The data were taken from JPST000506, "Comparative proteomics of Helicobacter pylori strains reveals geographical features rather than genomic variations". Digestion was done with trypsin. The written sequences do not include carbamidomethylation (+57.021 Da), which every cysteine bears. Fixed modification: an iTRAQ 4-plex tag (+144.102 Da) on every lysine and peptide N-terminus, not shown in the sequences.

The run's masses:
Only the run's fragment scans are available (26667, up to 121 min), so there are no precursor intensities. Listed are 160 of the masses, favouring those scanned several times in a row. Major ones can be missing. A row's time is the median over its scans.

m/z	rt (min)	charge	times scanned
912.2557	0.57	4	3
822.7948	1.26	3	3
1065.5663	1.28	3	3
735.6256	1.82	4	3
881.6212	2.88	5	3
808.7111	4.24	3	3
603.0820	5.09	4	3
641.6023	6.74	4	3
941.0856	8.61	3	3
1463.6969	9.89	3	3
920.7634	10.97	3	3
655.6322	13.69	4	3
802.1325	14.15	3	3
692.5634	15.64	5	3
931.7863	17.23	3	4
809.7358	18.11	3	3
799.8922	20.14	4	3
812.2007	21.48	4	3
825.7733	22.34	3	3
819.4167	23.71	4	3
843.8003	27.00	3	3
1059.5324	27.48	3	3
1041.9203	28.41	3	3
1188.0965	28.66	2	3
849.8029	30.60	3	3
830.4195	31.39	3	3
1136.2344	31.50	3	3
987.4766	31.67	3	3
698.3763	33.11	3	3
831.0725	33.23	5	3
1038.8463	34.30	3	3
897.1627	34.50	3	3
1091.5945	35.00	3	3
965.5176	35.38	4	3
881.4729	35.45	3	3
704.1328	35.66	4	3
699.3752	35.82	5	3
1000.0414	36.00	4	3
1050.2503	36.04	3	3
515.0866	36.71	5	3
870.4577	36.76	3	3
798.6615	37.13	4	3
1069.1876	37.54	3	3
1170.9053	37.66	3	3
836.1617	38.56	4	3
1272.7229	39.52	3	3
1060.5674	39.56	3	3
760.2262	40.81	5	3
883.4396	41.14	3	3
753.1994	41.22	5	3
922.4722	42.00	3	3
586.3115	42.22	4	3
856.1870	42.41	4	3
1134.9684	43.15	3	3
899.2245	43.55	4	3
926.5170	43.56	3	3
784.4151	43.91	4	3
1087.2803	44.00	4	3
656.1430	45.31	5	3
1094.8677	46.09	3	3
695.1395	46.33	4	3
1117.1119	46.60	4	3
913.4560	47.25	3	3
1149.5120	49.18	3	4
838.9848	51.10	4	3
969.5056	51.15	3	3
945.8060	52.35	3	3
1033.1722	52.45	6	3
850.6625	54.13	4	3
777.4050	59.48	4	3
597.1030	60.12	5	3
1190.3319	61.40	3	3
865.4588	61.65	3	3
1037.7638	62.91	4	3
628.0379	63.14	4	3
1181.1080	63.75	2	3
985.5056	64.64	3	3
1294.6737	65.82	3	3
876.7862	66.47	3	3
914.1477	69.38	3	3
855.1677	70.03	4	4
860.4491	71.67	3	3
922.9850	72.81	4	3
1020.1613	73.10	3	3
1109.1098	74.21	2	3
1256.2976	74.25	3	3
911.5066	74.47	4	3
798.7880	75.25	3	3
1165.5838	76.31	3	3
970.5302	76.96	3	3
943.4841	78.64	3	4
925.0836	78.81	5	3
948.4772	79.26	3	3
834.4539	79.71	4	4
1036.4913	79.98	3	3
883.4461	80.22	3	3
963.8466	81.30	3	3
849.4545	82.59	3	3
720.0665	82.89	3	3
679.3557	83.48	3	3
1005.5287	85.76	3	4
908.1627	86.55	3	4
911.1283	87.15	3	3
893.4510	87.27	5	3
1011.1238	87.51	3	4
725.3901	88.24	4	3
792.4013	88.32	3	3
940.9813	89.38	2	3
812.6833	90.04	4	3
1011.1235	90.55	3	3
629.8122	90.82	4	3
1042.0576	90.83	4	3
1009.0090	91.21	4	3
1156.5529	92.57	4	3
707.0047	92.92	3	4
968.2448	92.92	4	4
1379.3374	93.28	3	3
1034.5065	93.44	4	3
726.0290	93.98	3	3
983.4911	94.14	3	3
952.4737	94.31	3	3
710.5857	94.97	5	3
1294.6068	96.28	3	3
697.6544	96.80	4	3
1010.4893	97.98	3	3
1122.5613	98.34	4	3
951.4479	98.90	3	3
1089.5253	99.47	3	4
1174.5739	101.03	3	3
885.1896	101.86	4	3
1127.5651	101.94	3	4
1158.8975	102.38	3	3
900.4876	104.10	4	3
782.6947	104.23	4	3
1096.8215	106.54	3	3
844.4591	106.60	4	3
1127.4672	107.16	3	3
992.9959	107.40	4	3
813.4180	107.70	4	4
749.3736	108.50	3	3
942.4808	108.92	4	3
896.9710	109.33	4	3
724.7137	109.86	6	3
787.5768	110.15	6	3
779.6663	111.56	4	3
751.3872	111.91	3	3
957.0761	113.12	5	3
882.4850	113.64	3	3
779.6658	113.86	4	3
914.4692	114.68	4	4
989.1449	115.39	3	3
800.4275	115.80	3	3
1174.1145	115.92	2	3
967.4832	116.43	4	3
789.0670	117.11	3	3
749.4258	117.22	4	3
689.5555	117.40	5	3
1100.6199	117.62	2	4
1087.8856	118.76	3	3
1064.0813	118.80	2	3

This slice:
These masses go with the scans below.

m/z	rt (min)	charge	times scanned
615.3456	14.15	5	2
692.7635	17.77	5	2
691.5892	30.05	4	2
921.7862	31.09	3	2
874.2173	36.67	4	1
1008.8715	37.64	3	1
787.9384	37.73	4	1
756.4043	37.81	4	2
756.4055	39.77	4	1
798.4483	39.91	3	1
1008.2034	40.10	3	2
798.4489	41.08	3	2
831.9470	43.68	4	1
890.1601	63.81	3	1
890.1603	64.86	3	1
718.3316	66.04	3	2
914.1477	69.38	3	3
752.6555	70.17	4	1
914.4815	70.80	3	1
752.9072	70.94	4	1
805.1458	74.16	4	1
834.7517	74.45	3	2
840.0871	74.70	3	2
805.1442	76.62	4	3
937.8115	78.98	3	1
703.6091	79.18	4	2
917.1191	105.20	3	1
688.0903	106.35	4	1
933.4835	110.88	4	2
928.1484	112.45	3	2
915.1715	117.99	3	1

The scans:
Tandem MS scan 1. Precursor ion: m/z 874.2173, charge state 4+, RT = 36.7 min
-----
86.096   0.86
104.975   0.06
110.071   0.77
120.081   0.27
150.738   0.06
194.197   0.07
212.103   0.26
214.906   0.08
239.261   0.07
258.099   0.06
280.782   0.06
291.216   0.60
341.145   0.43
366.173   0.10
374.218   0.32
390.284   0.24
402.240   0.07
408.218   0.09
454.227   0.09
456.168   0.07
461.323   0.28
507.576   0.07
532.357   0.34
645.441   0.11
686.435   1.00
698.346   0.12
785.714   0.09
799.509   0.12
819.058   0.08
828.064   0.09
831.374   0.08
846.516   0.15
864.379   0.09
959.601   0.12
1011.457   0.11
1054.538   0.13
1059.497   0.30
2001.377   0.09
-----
Identified fragments:
86.096 imm. L/I
110.071 imm. H
120.081 imm. F
291.216 y1
402.240 y2-NH3
532.357 y3
686.435 y5
799.509 y6
828.064 b22^3+
831.374 b14^2+
864.379 b7
1011.457 b8
ID: SQSSNDTFPTAMHIAAAIEVHEVLLPGLQK via the M+1 peak (prob. 0.90)

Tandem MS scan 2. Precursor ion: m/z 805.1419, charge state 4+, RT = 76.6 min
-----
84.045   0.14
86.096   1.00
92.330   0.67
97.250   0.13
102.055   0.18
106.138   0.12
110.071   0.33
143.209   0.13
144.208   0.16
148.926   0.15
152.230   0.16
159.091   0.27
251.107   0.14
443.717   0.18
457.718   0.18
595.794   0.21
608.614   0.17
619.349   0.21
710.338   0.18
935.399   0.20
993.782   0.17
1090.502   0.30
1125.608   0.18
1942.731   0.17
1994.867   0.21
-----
Identified fragments:
84.045 imm. E-H2O
86.096 imm. L/I
102.055 imm. E
110.071 imm. H
457.718 b7^2+
595.794 b9^2+
710.338 b5
1090.502 y9
ID: ANDHQGFYLLNSIIEHMPPESVDQYR (prob. 0.60); or something else (prob. 0.40)

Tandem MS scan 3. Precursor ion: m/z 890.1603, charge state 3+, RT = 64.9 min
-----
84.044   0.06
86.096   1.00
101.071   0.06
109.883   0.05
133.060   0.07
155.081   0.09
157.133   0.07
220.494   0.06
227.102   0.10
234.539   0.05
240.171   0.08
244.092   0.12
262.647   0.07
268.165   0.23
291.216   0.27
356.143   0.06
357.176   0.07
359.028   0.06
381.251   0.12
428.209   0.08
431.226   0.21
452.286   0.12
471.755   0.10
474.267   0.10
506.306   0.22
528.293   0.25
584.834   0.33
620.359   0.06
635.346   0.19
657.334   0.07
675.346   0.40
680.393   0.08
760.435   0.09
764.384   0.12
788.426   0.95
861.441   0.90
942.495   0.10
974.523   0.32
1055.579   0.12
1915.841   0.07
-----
Identified fragments:
84.044 imm. E-H2O
86.096 imm. L/I
101.071 imm. Q
155.081 int. PG
227.102 int. PE
244.092 int. DQ
268.165 int. IPG
291.216 y1
356.143 int. PEE
357.176 int. IDQ
381.251 int. IPGL
431.226 y6^2+
452.286 int. PGLLA
474.267 b3
506.306 y3
528.293 y8-H2O^2+
635.346 y4
657.334 b5-H2O
675.346 b5
760.435 a6
764.384 y5
788.426 b6
861.441 y6
942.495 b8
974.523 y7
1055.579 b9
ID: TDLSNIPGLLAIDQVLPEESQK (prob. 0.99)

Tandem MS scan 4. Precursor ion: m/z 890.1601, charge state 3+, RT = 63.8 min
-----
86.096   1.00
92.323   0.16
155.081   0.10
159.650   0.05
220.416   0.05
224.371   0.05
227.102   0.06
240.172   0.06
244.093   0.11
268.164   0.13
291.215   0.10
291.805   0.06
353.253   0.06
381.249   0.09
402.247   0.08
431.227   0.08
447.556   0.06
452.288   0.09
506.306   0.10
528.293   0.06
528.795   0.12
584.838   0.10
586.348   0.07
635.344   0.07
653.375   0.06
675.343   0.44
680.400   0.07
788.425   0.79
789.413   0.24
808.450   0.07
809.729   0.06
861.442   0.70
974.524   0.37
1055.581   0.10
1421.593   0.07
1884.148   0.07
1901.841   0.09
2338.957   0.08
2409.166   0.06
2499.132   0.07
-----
Same precursor as scan 3. Recurring here: that scan's b6, b9, y1, y3, y4, y6, y6^2+ and y7.
Identified fragments:
86.096 imm. L/I
155.081 int. PG
227.102 int. PE
244.093 int. DQ
268.164 int. IPG
291.215 y1
381.249 int. IPGL
402.247 y2-NH3
431.227 y6^2+
452.288 int. PGLLA
506.306 y3
528.293 y8-H2O^2+
528.795 y8-NH3^2+
635.344 y4
675.343 b5
788.425 b6
861.442 y6
974.524 y7
1055.581 b9
ID: TDLSNIPGLLAIDQVLPEESQK (prob. 0.90)

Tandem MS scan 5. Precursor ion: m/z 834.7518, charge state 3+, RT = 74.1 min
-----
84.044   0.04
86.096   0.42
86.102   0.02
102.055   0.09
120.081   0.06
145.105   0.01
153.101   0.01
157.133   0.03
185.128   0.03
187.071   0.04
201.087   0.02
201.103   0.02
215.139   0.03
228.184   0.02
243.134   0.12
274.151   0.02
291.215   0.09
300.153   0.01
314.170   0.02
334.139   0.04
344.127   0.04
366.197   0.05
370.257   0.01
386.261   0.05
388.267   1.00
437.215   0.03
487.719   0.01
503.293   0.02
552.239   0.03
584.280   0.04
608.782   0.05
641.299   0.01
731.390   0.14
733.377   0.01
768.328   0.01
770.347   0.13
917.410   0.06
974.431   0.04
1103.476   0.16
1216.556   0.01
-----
Identified fragments:
84.044 imm. E-H2O
86.096 imm. L/I
102.055 imm. E
120.081 imm. F
157.133 int. AI-CO
185.128 int. AI
187.071 int. GE
201.087 int. EA
215.139 int. EI-CO
243.134 int. EI
274.151 b1
291.215 y1
300.153 int. GEI
314.170 int. IEA
334.139 int. FGE
344.127 int. PMD
366.197 y5^2+
370.257 y2-H2O
388.267 y2
437.215 b2
503.293 y3
584.280 b3
641.299 b4
731.390 y5
770.347 b5
917.410 b6
974.431 b7
1103.476 b8
1216.556 b9
ID: EYFGEFGEIEAIELPMDPK (prob. 0.99)

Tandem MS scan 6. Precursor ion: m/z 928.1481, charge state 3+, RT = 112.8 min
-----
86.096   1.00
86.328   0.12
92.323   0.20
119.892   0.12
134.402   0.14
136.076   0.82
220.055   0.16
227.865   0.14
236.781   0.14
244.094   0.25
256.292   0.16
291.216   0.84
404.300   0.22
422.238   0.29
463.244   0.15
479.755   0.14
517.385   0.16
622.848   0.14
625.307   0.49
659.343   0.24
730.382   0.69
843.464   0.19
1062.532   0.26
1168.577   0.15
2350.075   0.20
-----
Identified fragments:
86.096 imm. L/I
136.076 imm. Y
244.094 int. DQ
291.216 y1
404.300 y2
517.385 y3
659.343 b5
730.382 b6
843.464 b7
1062.532 y8
ID: AEISNAIDQYVTGTIGEDEDLIK (prob. 0.90)

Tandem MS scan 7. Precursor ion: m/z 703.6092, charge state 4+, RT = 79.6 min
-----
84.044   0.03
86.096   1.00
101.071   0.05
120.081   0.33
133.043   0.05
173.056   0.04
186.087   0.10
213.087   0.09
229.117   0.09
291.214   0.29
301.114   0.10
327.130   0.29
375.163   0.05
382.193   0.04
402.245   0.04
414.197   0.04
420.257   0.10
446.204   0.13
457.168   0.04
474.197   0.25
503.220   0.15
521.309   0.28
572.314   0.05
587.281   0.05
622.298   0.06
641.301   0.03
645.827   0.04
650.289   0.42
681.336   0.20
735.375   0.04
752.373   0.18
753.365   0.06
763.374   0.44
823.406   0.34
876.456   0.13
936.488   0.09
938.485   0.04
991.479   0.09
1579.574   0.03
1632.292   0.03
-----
Identified fragments:
84.044 imm. E-H2O
86.096 imm. L/I
101.071 imm. Q
120.081 imm. F
133.043 imm. C(cam)
173.056 int. DG
186.087 int. GQ
213.087 int. PD
229.117 int. LD
291.214 y1
301.114 int. DGQ
327.130 int. PDN
375.163 b2
402.245 y2-H2O
414.197 int. LDGQ
420.257 y2
474.197 int. PDNF
503.220 b3
521.309 y3
587.281 int. PDNFI
622.298 a4
650.289 b4
681.336 y4
735.375 a5
752.373 y5
753.365 y12-NH3^2+
763.374 b5
823.406 y6
876.456 b6
936.488 y7
991.479 b7
ID: DDQFLLDGQLLPDNFIAACTEK (prob. 0.99)

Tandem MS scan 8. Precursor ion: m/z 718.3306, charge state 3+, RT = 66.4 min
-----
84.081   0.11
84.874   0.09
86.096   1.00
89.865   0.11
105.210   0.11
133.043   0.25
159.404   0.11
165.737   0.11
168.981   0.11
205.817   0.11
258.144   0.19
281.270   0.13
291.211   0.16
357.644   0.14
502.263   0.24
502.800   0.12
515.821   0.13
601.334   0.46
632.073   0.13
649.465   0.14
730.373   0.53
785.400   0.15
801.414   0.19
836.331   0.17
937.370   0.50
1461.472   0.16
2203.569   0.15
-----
Identified fragments:
86.096 imm. L/I
133.043 imm. C(cam)
502.263 b3
601.334 b4
730.373 b5
801.414 b6
836.331 y6
937.370 y7
ID: DELVEAACALTCDWAER (prob. 0.90)

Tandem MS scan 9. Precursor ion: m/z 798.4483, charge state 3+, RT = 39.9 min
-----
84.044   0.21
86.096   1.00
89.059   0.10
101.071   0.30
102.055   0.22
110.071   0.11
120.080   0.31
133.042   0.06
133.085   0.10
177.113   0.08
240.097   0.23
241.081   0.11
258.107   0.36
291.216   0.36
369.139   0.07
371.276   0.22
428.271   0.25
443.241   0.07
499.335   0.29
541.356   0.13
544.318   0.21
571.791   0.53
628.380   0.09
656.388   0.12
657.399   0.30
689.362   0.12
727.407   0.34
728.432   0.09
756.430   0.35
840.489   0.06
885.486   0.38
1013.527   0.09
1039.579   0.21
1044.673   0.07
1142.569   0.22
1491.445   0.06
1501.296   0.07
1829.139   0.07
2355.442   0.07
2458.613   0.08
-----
Identified fragments:
84.044 imm. E-H2O
86.096 imm. L/I
101.071 imm. Q
102.055 imm. E
110.071 imm. H
240.097 int. QE-H2O
258.107 int. QE
291.216 y1
371.276 b2
428.271 y2
499.335 b3
541.356 y3
628.380 b4
656.388 y4
756.430 b5
885.486 b6
1013.527 b7
1142.569 b8
ID: LIQEQEQELVGALAADLHK (prob. 0.99)

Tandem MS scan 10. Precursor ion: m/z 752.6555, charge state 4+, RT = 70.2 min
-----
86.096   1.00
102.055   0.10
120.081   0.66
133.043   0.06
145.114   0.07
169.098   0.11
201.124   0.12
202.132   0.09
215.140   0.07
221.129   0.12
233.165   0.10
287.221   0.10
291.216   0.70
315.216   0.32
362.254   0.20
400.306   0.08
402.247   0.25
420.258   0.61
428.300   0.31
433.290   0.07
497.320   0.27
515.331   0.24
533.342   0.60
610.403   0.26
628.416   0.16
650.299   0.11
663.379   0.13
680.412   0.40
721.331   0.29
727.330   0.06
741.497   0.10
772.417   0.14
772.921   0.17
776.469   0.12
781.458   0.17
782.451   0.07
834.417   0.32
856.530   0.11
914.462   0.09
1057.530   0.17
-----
Identified fragments:
86.096 imm. L/I
102.055 imm. E
120.081 imm. F
133.043 imm. C(cam)
201.124 int. IS
202.132 b1
215.140 int. LT
287.221 a2
291.216 y1
315.216 b2
400.306 a3
402.247 y2-H2O
420.258 y2
428.300 b3
497.320 b4-H2O
515.331 b4
533.342 y3
610.403 b5-H2O
628.416 b5
663.379 y4-NH3
680.412 y4
741.497 b6
772.417 b12^2+
772.921 b12^2+ 13C
781.458 y5
856.530 b7
1057.530 b18^2+
ID: GIISILDEECLRPGEATDLTFLEK (prob. 0.99)

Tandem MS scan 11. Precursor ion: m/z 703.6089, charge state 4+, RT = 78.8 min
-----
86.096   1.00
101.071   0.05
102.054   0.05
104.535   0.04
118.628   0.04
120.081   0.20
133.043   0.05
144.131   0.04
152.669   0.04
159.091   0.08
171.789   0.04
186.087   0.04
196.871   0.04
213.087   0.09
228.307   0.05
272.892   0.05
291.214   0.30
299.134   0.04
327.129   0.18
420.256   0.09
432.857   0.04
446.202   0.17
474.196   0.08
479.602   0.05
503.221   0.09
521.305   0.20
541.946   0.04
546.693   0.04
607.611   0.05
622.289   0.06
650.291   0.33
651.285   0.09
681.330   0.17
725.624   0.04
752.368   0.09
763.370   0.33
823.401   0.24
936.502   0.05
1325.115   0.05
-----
Same precursor as scan 7. Recurring here: scan 7's b5, y1, y2, y3, y4, y5, y6 and y7.
Identified fragments:
86.096 imm. L/I
101.071 imm. Q
102.054 imm. E
120.081 imm. F
133.043 imm. C(cam)
186.087 int. GQ
213.087 int. PD
291.214 y1
327.129 int. PDN
420.256 y2
474.196 int. PDNF
503.221 b3
521.305 y3
622.289 a4
650.291 b4
681.330 y4
752.368 y5
763.370 b5
823.401 y6
936.502 y7
ID: DDQFLLDGQLLPDNFIAACTEK (prob. 0.90)

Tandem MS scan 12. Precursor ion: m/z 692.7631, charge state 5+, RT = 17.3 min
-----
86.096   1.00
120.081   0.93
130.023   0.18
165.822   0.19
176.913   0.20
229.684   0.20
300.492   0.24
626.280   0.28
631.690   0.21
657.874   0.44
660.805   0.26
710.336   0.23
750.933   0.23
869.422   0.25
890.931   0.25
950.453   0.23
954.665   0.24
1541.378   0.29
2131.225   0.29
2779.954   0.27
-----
Identified fragments:
86.096 imm. L/I
120.081 imm. F
660.805 b10^2+
710.336 b11^2+
869.422 b6
ID: ELEESHDQHAVLVLQPAVEAFFLVHATER via the M+1 peak (prob. 0.55); or something else (prob. 0.45)

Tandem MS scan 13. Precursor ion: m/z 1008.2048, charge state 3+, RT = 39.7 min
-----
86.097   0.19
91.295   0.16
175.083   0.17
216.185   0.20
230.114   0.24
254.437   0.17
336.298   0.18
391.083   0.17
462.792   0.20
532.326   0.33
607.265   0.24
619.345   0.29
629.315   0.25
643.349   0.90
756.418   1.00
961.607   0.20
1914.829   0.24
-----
Identified fragments:
86.097 imm. L/I
216.185 a1
230.114 int. TQ
532.326 y4
619.345 y5
643.349 b5
756.418 y6
ID: VVQGDIGEANEDVTQIVEILHSGPSK (prob. 0.60); or something else (prob. 0.40)

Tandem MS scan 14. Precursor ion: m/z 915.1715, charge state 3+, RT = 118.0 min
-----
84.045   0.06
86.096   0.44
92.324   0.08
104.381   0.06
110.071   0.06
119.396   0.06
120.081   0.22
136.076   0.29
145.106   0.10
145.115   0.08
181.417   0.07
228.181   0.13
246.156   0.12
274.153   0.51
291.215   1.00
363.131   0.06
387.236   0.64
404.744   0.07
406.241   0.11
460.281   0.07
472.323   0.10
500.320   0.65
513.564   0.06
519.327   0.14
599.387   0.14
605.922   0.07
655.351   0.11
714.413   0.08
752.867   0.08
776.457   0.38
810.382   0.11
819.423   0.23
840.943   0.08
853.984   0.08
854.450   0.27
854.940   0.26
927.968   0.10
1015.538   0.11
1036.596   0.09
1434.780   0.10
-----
Identified fragments:
84.045 imm. E-H2O
86.096 imm. L/I
120.081 imm. F
136.076 imm. Y
246.156 a1
274.153 b1
291.215 y1
387.236 b2
406.241 y2
472.323 a3
500.320 b3
519.327 y3
599.387 b4
655.351 b8^2+
714.413 b5
776.457 y6
853.984 y13^2+
854.450 b12^2+
927.968 b13^2+
1015.538 y15^2+
1036.596 y8
1434.780 y12
ID: ELLVDCYKPTEAFISGLLDK (prob. 0.99)

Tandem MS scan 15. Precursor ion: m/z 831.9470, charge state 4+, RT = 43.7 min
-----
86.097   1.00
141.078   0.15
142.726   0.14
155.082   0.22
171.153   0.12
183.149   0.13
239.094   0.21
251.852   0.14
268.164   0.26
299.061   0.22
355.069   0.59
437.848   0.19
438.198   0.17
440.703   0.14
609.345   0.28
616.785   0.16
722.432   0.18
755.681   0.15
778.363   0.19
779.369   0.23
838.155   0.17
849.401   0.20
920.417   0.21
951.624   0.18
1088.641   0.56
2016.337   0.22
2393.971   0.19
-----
Identified fragments:
86.097 imm. L/I
268.164 int. GPL
438.198 int. PDGPA
609.345 y5
722.432 y6
778.363 b7
849.401 b8
1088.641 y10
ID: STSASAEAAPDGPALEEAAGPLVPGLVLGGFGK (prob. 0.60); or something else (prob. 0.40)

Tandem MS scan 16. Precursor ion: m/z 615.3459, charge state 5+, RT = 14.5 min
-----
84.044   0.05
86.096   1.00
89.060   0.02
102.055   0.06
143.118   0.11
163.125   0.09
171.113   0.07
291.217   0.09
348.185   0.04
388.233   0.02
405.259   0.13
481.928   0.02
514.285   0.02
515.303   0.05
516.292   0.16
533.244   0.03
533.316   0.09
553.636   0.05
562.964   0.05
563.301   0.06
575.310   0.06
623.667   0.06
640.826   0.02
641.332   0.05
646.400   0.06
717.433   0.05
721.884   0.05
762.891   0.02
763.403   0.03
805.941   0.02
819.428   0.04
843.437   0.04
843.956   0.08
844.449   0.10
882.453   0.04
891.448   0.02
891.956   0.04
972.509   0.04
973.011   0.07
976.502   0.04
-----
Identified fragments:
84.044 imm. E-H2O
86.096 imm. L/I
102.055 imm. E
143.118 int. GL-CO
171.113 int. GL
291.217 y1
388.233 y2-NH3
405.259 y2
514.285 y20^5+
515.303 y3-H2O
516.292 y3-NH3
533.316 y3
623.667 y13^3+
646.400 y4
ID: VYVGGLESRVLKYTAQNMELQNK (prob. 0.40); or IM[Oxidation]VLDSGRLKEYDEPYVLLQNK via the M+1 peak (prob. 0.20); or something else (prob. 0.40)
More than one peptide fits the precursor and some of the fragments.

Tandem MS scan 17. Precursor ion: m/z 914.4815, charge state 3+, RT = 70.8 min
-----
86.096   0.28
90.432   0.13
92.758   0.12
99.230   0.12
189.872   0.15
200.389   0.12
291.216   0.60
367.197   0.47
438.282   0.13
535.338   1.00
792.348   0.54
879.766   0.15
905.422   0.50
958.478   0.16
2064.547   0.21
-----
Identified fragments:
86.096 imm. L/I
291.216 y1
438.282 y2
535.338 y3
792.348 b6
905.422 b7
ID: NSSETEIPTVSVLADEEFLPFK via the M+1 peak (prob. 0.60); or something else (prob. 0.40)

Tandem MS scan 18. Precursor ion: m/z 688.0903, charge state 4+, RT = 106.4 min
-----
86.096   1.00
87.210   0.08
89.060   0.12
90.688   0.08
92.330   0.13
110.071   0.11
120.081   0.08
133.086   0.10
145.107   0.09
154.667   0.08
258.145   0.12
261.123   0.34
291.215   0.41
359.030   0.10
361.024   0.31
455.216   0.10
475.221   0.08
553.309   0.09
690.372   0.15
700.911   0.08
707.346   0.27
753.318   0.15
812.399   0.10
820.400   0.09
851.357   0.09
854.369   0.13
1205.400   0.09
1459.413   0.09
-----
Identified fragments:
86.096 imm. L/I
110.071 imm. H
120.081 imm. F
258.145 int. SVA
261.123 int. PY
291.215 y1
553.309 y3
690.372 y4
753.318 b5
854.369 b6
ID: YSNEDTLSVALPYFWEHFDK (prob. 0.90)

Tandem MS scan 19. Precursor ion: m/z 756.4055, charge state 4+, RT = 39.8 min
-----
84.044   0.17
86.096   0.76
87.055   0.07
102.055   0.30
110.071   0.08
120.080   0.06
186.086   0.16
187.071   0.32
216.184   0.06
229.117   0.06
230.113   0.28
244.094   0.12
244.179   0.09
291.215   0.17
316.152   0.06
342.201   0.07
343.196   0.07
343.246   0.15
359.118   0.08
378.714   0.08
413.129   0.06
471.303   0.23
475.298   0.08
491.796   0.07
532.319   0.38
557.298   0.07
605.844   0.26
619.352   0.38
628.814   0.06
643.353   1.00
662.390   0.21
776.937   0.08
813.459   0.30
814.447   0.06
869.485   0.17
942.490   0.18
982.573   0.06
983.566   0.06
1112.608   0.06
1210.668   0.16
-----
Identified fragments:
84.044 imm. E-H2O
86.096 imm. L/I
87.055 imm. N
102.055 imm. E
110.071 imm. H
186.086 int. QG
187.071 int. GE
216.184 a1
229.117 int. DI
230.113 int. TQ
244.094 int. NE
244.179 b1
291.215 y1
316.152 int. DVT
342.201 int. IVE
343.196 int. TQI
343.246 b2
359.118 int. NED
378.714 y6^2+
471.303 b3
475.298 y3
491.796 y8^2+
532.319 y4
605.844 y10^2+
619.352 y5
643.353 b5
662.390 y11^2+
776.937 y13^2+
813.459 b7
869.485 y7
942.490 b8
982.573 y8
1210.668 y10
ID: VVQGDIGEANEDVTQIVEILHSGPSK (prob. 0.99)

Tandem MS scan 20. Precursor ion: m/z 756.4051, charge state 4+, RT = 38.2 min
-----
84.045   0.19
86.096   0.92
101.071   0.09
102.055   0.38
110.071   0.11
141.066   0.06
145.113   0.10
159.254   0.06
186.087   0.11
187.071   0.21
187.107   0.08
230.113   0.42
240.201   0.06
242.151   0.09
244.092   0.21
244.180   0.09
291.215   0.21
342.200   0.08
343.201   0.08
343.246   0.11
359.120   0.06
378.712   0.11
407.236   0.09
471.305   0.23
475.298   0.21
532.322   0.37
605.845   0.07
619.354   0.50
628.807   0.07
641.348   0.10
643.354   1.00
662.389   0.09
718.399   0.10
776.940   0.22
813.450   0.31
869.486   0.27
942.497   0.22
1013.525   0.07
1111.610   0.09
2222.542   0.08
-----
The same precursor as scan 19, but 2 min earlier. Shared peaks include scan 19's y3, y4, y5, y6^2+, y7, y10^2+, y11^2+ and y13^2+.
Identified fragments:
84.045 imm. E-H2O
86.096 imm. L/I
101.071 imm. Q
102.055 imm. E
110.071 imm. H
186.087 int. QG
187.071 int. GE
230.113 int. TQ
242.151 int. QI
244.092 int. NE
244.180 b1
291.215 y1
342.200 int. IVE
343.246 b2
359.120 int. NED
378.712 y6^2+
471.305 b3
475.298 y3
532.322 y4
605.845 y10^2+
619.354 y5
643.354 b5
662.389 y11^2+
776.940 y13^2+
813.450 b7
869.486 y7
942.497 b8
1013.525 b9
1111.610 y9
ID: VVQGDIGEANEDVTQIVEILHSGPSK (prob. 0.99)

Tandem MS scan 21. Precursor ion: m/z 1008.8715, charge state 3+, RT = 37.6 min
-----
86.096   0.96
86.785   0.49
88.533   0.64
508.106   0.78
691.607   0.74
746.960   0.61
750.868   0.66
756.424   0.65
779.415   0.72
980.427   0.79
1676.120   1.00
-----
Identified fragments: -
ID: unknown

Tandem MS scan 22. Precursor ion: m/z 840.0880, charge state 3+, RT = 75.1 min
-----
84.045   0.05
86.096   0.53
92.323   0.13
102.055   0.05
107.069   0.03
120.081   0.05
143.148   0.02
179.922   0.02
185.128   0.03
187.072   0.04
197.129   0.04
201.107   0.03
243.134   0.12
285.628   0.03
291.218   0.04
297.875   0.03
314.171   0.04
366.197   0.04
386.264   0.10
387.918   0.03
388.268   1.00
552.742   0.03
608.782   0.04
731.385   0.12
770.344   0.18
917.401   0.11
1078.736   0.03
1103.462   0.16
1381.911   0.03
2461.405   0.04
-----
Against scan 5, this peptide measures about 16.01 Da heavier. Shared peaks include that scan's b5, b6, b8, y1 and y2.
Identified fragments:
84.045 imm. E-H2O
86.096 imm. L/I
102.055 imm. E
120.081 imm. F
185.128 int. AI
187.072 int. GE
243.134 int. EI
291.218 y1
314.171 int. IEA
388.268 y2
770.344 b5
917.401 b6
1103.462 b8
ID: EYFGEFGEIEAIELPM[Oxidation]DPK (prob. 0.90)

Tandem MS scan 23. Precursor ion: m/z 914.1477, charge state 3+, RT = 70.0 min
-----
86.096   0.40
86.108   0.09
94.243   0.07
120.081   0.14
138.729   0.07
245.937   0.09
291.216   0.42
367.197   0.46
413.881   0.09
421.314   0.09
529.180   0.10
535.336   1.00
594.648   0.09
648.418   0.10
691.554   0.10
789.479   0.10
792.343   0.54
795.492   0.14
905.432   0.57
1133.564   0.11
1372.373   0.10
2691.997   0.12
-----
Identified fragments:
86.096 imm. L/I
120.081 imm. F
291.216 y1
535.336 y3
648.418 y4
792.343 b6
795.492 y5
905.432 b7
ID: NSSETEIPTVSVLADEEFLPFK (prob. 0.90)

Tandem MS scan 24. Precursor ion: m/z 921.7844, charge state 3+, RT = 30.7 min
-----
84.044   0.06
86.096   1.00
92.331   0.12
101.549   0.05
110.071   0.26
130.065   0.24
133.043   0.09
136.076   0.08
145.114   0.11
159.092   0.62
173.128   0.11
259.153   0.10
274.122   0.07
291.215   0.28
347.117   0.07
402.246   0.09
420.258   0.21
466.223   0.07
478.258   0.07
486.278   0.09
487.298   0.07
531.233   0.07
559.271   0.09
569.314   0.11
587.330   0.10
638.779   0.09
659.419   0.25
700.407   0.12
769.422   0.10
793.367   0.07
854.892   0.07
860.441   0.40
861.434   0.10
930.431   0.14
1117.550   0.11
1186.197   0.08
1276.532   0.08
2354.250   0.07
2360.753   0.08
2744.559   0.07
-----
Identified fragments:
84.044 imm. E-H2O
86.096 imm. L/I
110.071 imm. H
133.043 imm. C(cam)
159.092 imm. W
259.153 b1
274.122 int. LC
291.215 y1
347.117 int. CW
402.246 y2-H2O
420.258 y2
486.278 b3
531.233 y7^2+
569.314 b4-H2O
587.330 b4
638.779 y10^2+
700.407 b5
793.367 y5
860.441 b6
930.431 y6
1117.550 b8
ID: NLNTLCWAIGSISGAMHEEDEK (prob. 0.99)

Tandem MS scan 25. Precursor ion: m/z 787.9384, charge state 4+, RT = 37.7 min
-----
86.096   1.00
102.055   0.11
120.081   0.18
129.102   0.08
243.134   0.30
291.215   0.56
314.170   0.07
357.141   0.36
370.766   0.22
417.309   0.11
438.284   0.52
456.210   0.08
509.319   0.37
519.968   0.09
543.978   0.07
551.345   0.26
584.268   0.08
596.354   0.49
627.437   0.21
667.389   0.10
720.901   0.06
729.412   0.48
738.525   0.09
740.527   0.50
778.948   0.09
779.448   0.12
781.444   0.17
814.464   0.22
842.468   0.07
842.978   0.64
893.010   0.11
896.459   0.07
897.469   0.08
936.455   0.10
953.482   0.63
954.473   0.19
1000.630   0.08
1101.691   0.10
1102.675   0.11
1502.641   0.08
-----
Identified fragments:
86.096 imm. L/I
102.055 imm. E
120.081 imm. F
243.134 int. IE
291.215 y1
314.170 int. IEA
357.141 int. PGSD
370.766 b4^2+
417.309 b1
438.284 y2
456.210 int. PGSDV
509.319 y3
551.345 b7^2+
596.354 y4
627.437 b3
667.389 y5
720.901 b11-NH3^2+
729.412 b11^2+
740.527 b4
778.948 b12^2+
779.448 b12^2+ 13C
781.444 y6
814.464 b13^2+
842.978 b14^2+
896.459 y7
897.469 y7 13C
936.455 y8-NH3
953.482 y8
1000.630 b6
1101.691 b7
ID: KPLLPYTPGSDVAGVIEAVGDNASAFK (prob. 0.99)

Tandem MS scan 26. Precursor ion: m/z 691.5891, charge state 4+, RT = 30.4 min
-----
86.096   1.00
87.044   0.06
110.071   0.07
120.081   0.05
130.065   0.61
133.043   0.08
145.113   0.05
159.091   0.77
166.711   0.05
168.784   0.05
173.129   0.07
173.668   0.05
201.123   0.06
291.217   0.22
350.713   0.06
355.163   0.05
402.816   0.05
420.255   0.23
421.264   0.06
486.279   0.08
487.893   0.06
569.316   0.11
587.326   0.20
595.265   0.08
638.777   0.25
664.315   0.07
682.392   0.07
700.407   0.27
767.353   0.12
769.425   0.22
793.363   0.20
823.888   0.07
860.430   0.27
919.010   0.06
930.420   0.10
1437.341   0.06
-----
The same neutral mass as scan 24, at another charge and at about the same time. Shared peaks include scan 24's b4, b5, b6, y1, y2, y5, y6 and y10^2+.
Identified fragments:
86.096 imm. L/I
110.071 imm. H
133.043 imm. C(cam)
159.091 imm. W
173.129 int. SI-CO
201.123 int. SI
291.217 y1
420.255 y2
486.279 b3
569.316 b4-H2O
587.326 b4
595.265 y9^2+
638.777 y10^2+
664.315 y4
682.392 b5-H2O
700.407 b5
767.353 y13^2+
793.363 y5
823.888 y14^2+
860.430 b6
930.420 y6
ID: NLNTLCWAIGSISGAMHEEDEK (prob. 0.99)

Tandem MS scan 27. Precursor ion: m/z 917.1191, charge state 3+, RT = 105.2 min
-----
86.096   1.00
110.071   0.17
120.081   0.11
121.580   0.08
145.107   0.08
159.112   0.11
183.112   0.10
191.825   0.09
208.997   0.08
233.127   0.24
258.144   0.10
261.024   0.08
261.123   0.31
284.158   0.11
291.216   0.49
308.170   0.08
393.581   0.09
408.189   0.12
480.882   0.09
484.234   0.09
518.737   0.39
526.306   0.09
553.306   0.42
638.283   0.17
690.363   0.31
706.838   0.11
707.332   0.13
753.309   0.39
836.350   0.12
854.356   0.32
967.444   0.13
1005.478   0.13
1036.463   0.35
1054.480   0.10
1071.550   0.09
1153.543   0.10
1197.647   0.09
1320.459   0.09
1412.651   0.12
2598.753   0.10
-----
The same neutral mass as scan 18, at another charge. Shared peaks include scan 18's b5, b6, y1, y3 and y4.
Identified fragments:
86.096 imm. L/I
110.071 imm. H
120.081 imm. F
145.107 cleaved tag
233.127 int. PY-CO
258.144 int. SVA
261.123 int. PY
291.216 y1
308.170 b1
408.189 int. PYF
553.306 y3
638.283 b4
690.363 y4
706.838 y9^2+
753.309 b5
836.350 b6-H2O
854.356 b6
967.444 b7
1005.478 y6
1036.463 b8-H2O
1054.480 b8
1153.543 b9
1412.651 y9
ID: YSNEDTLSVALPYFWEHFDK (prob. 0.99)

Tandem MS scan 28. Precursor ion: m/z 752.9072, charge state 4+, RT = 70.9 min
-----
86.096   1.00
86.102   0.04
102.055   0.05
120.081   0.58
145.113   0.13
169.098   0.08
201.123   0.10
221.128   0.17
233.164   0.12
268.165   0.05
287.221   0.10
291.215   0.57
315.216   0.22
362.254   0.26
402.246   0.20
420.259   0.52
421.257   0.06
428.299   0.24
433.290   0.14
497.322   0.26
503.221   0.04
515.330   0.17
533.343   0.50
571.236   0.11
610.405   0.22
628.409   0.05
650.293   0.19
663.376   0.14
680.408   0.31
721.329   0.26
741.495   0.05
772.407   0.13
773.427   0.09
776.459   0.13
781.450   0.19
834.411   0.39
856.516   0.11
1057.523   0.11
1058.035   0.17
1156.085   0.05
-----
Identified fragments:
86.096 imm. L/I
102.055 imm. E
120.081 imm. F
201.123 int. IS
287.221 a2
291.215 y1
315.216 b2
402.246 y2-H2O
420.259 y2
428.299 b3
497.322 b4-H2O
515.330 b4
533.343 y3
571.236 int. PGEATD
610.405 b5-H2O
628.409 b5
663.376 y4-NH3
680.408 y4
741.495 b6
772.407 b12^2+
781.450 y5
856.516 b7
1057.523 b18^2+
1156.085 b20-NH3^2+
ID: GIISILDEECLRPGEATDLTFLEK via the M+1 peak (prob. 0.99)

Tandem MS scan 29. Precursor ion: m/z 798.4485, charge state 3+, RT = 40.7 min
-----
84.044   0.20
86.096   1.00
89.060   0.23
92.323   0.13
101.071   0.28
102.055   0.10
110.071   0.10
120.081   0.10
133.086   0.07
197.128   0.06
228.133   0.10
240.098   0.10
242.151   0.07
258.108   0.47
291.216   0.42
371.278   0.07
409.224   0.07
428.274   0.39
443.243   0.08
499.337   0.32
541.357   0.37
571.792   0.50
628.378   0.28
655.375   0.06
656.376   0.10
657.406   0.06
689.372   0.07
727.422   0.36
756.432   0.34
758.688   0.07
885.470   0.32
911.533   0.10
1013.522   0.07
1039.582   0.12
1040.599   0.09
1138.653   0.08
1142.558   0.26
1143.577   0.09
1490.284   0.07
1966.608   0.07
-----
The same precursor as scan 9. Shared peaks include scan 9's b4, b5, b6, b7, y1, y2, y3 and y4.
Identified fragments:
84.044 imm. E-H2O
86.096 imm. L/I
101.071 imm. Q
102.055 imm. E
110.071 imm. H
228.133 int. VGA
240.098 int. QE-H2O
242.151 int. IQ
258.108 int. QE
291.216 y1
371.278 b2
428.274 y2
499.337 b3
541.357 y3
628.378 b4
656.376 y4
727.422 y5
756.432 b5
885.470 b6
911.533 y7
1013.522 b7
1039.582 y9
1138.653 y10
ID: LIQEQEQELVGALAADLHK (prob. 0.99)

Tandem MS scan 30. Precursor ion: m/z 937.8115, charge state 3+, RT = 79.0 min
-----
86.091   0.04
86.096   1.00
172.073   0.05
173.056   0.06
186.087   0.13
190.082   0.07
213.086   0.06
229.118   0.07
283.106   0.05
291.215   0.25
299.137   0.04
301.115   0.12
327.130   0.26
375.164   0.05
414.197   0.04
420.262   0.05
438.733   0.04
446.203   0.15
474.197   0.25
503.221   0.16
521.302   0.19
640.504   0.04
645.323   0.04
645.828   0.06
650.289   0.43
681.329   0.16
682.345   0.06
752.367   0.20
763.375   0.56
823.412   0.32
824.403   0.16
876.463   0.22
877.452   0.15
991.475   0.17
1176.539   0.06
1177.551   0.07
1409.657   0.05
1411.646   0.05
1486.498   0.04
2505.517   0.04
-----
The same neutral mass as scan 7, at another charge. Shared peaks include scan 7's b6, b7, y1, y2, y3, y4, y5 and y6.
Identified fragments:
86.096 imm. L/I
173.056 int. DG
186.087 int. GQ
213.086 int. PD
229.118 int. LD
291.215 y1
301.115 int. DGQ
327.130 int. PDN
375.164 b2
414.197 int. LDGQ
420.262 y2
474.197 int. PDNF
503.221 b3
521.302 y3
650.289 b4
681.329 y4
752.367 y5
763.375 b5
823.412 y6
876.463 b6
991.475 b7
1409.657 y11
ID: DDQFLLDGQLLPDNFIAACTEK (prob. 0.99)

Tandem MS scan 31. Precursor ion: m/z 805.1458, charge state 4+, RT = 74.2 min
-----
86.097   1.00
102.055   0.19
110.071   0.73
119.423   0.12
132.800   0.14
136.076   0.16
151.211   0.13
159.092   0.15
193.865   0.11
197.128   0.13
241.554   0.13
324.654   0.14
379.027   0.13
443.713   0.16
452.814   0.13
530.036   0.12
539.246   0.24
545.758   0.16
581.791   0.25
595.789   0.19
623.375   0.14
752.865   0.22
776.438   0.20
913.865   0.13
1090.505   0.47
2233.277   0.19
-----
Identified fragments:
86.097 imm. L/I
102.055 imm. E
110.071 imm. H
136.076 imm. Y
539.246 b8^2+
545.758 y9^2+
595.789 b9^2+
752.865 b12^2+
1090.505 y9
ID: ANDHQGFYLLNSIIEHMPPESVDQYR (prob. 0.60); or something else (prob. 0.40)

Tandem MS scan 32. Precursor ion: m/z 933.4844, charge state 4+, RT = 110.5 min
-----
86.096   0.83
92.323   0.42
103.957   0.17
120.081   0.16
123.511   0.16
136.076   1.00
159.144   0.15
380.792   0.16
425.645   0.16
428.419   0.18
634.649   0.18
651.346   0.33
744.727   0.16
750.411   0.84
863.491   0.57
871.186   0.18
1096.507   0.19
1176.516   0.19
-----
Identified fragments:
86.096 imm. L/I
120.081 imm. F
136.076 imm. Y
651.346 b4
750.411 b5
863.491 b6
1176.516 y10
ID: TLYEVLYATPEVSKFPVSELAEDQLNDESR (prob. 0.60); or something else (prob. 0.40)

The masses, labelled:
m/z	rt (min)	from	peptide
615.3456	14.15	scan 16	VYVGGLESRVLKYTAQNMELQNK (only a guess)
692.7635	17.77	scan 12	ELEESHDQHAVLVLQPAVEAFFLVHATER via the M+1 peak (uncertain)
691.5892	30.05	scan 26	NLNTLCWAIGSISGAMHEEDEK
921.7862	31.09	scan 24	NLNTLCWAIGSISGAMHEEDEK
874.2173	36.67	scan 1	SQSSNDTFPTAMHIAAAIEVHEVLLPGLQK via the M+1 peak
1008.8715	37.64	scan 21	unknown
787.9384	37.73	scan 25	KPLLPYTPGSDVAGVIEAVGDNASAFK
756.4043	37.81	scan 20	VVQGDIGEANEDVTQIVEILHSGPSK
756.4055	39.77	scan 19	VVQGDIGEANEDVTQIVEILHSGPSK
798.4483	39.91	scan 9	LIQEQEQELVGALAADLHK
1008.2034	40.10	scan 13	VVQGDIGEANEDVTQIVEILHSGPSK (uncertain)
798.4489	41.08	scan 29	LIQEQEQELVGALAADLHK
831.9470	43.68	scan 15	STSASAEAAPDGPALEEAAGPLVPGLVLGGFGK (uncertain)
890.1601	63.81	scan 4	TDLSNIPGLLAIDQVLPEESQK
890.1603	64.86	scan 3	TDLSNIPGLLAIDQVLPEESQK
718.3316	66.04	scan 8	DELVEAACALTCDWAER
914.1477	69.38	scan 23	NSSETEIPTVSVLADEEFLPFK
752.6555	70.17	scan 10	GIISILDEECLRPGEATDLTFLEK
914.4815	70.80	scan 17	NSSETEIPTVSVLADEEFLPFK via the M+1 peak (uncertain)
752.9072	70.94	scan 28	GIISILDEECLRPGEATDLTFLEK via the M+1 peak
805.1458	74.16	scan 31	ANDHQGFYLLNSIIEHMPPESVDQYR (uncertain)
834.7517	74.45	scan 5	EYFGEFGEIEAIELPMDPK
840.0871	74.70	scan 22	EYFGEFGEIEAIELPM[Oxidation]DPK
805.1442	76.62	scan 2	ANDHQGFYLLNSIIEHMPPESVDQYR (uncertain)
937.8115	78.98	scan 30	DDQFLLDGQLLPDNFIAACTEK
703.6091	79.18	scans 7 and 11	DDQFLLDGQLLPDNFIAACTEK
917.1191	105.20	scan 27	YSNEDTLSVALPYFWEHFDK
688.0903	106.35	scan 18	YSNEDTLSVALPYFWEHFDK
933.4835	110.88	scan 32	TLYEVLYATPEVSKFPVSELAEDQLNDESR (uncertain)
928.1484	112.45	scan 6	AEISNAIDQYVTGTIGEDEDLIK
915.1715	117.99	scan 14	ELLVDCYKPTEAFISGLLDK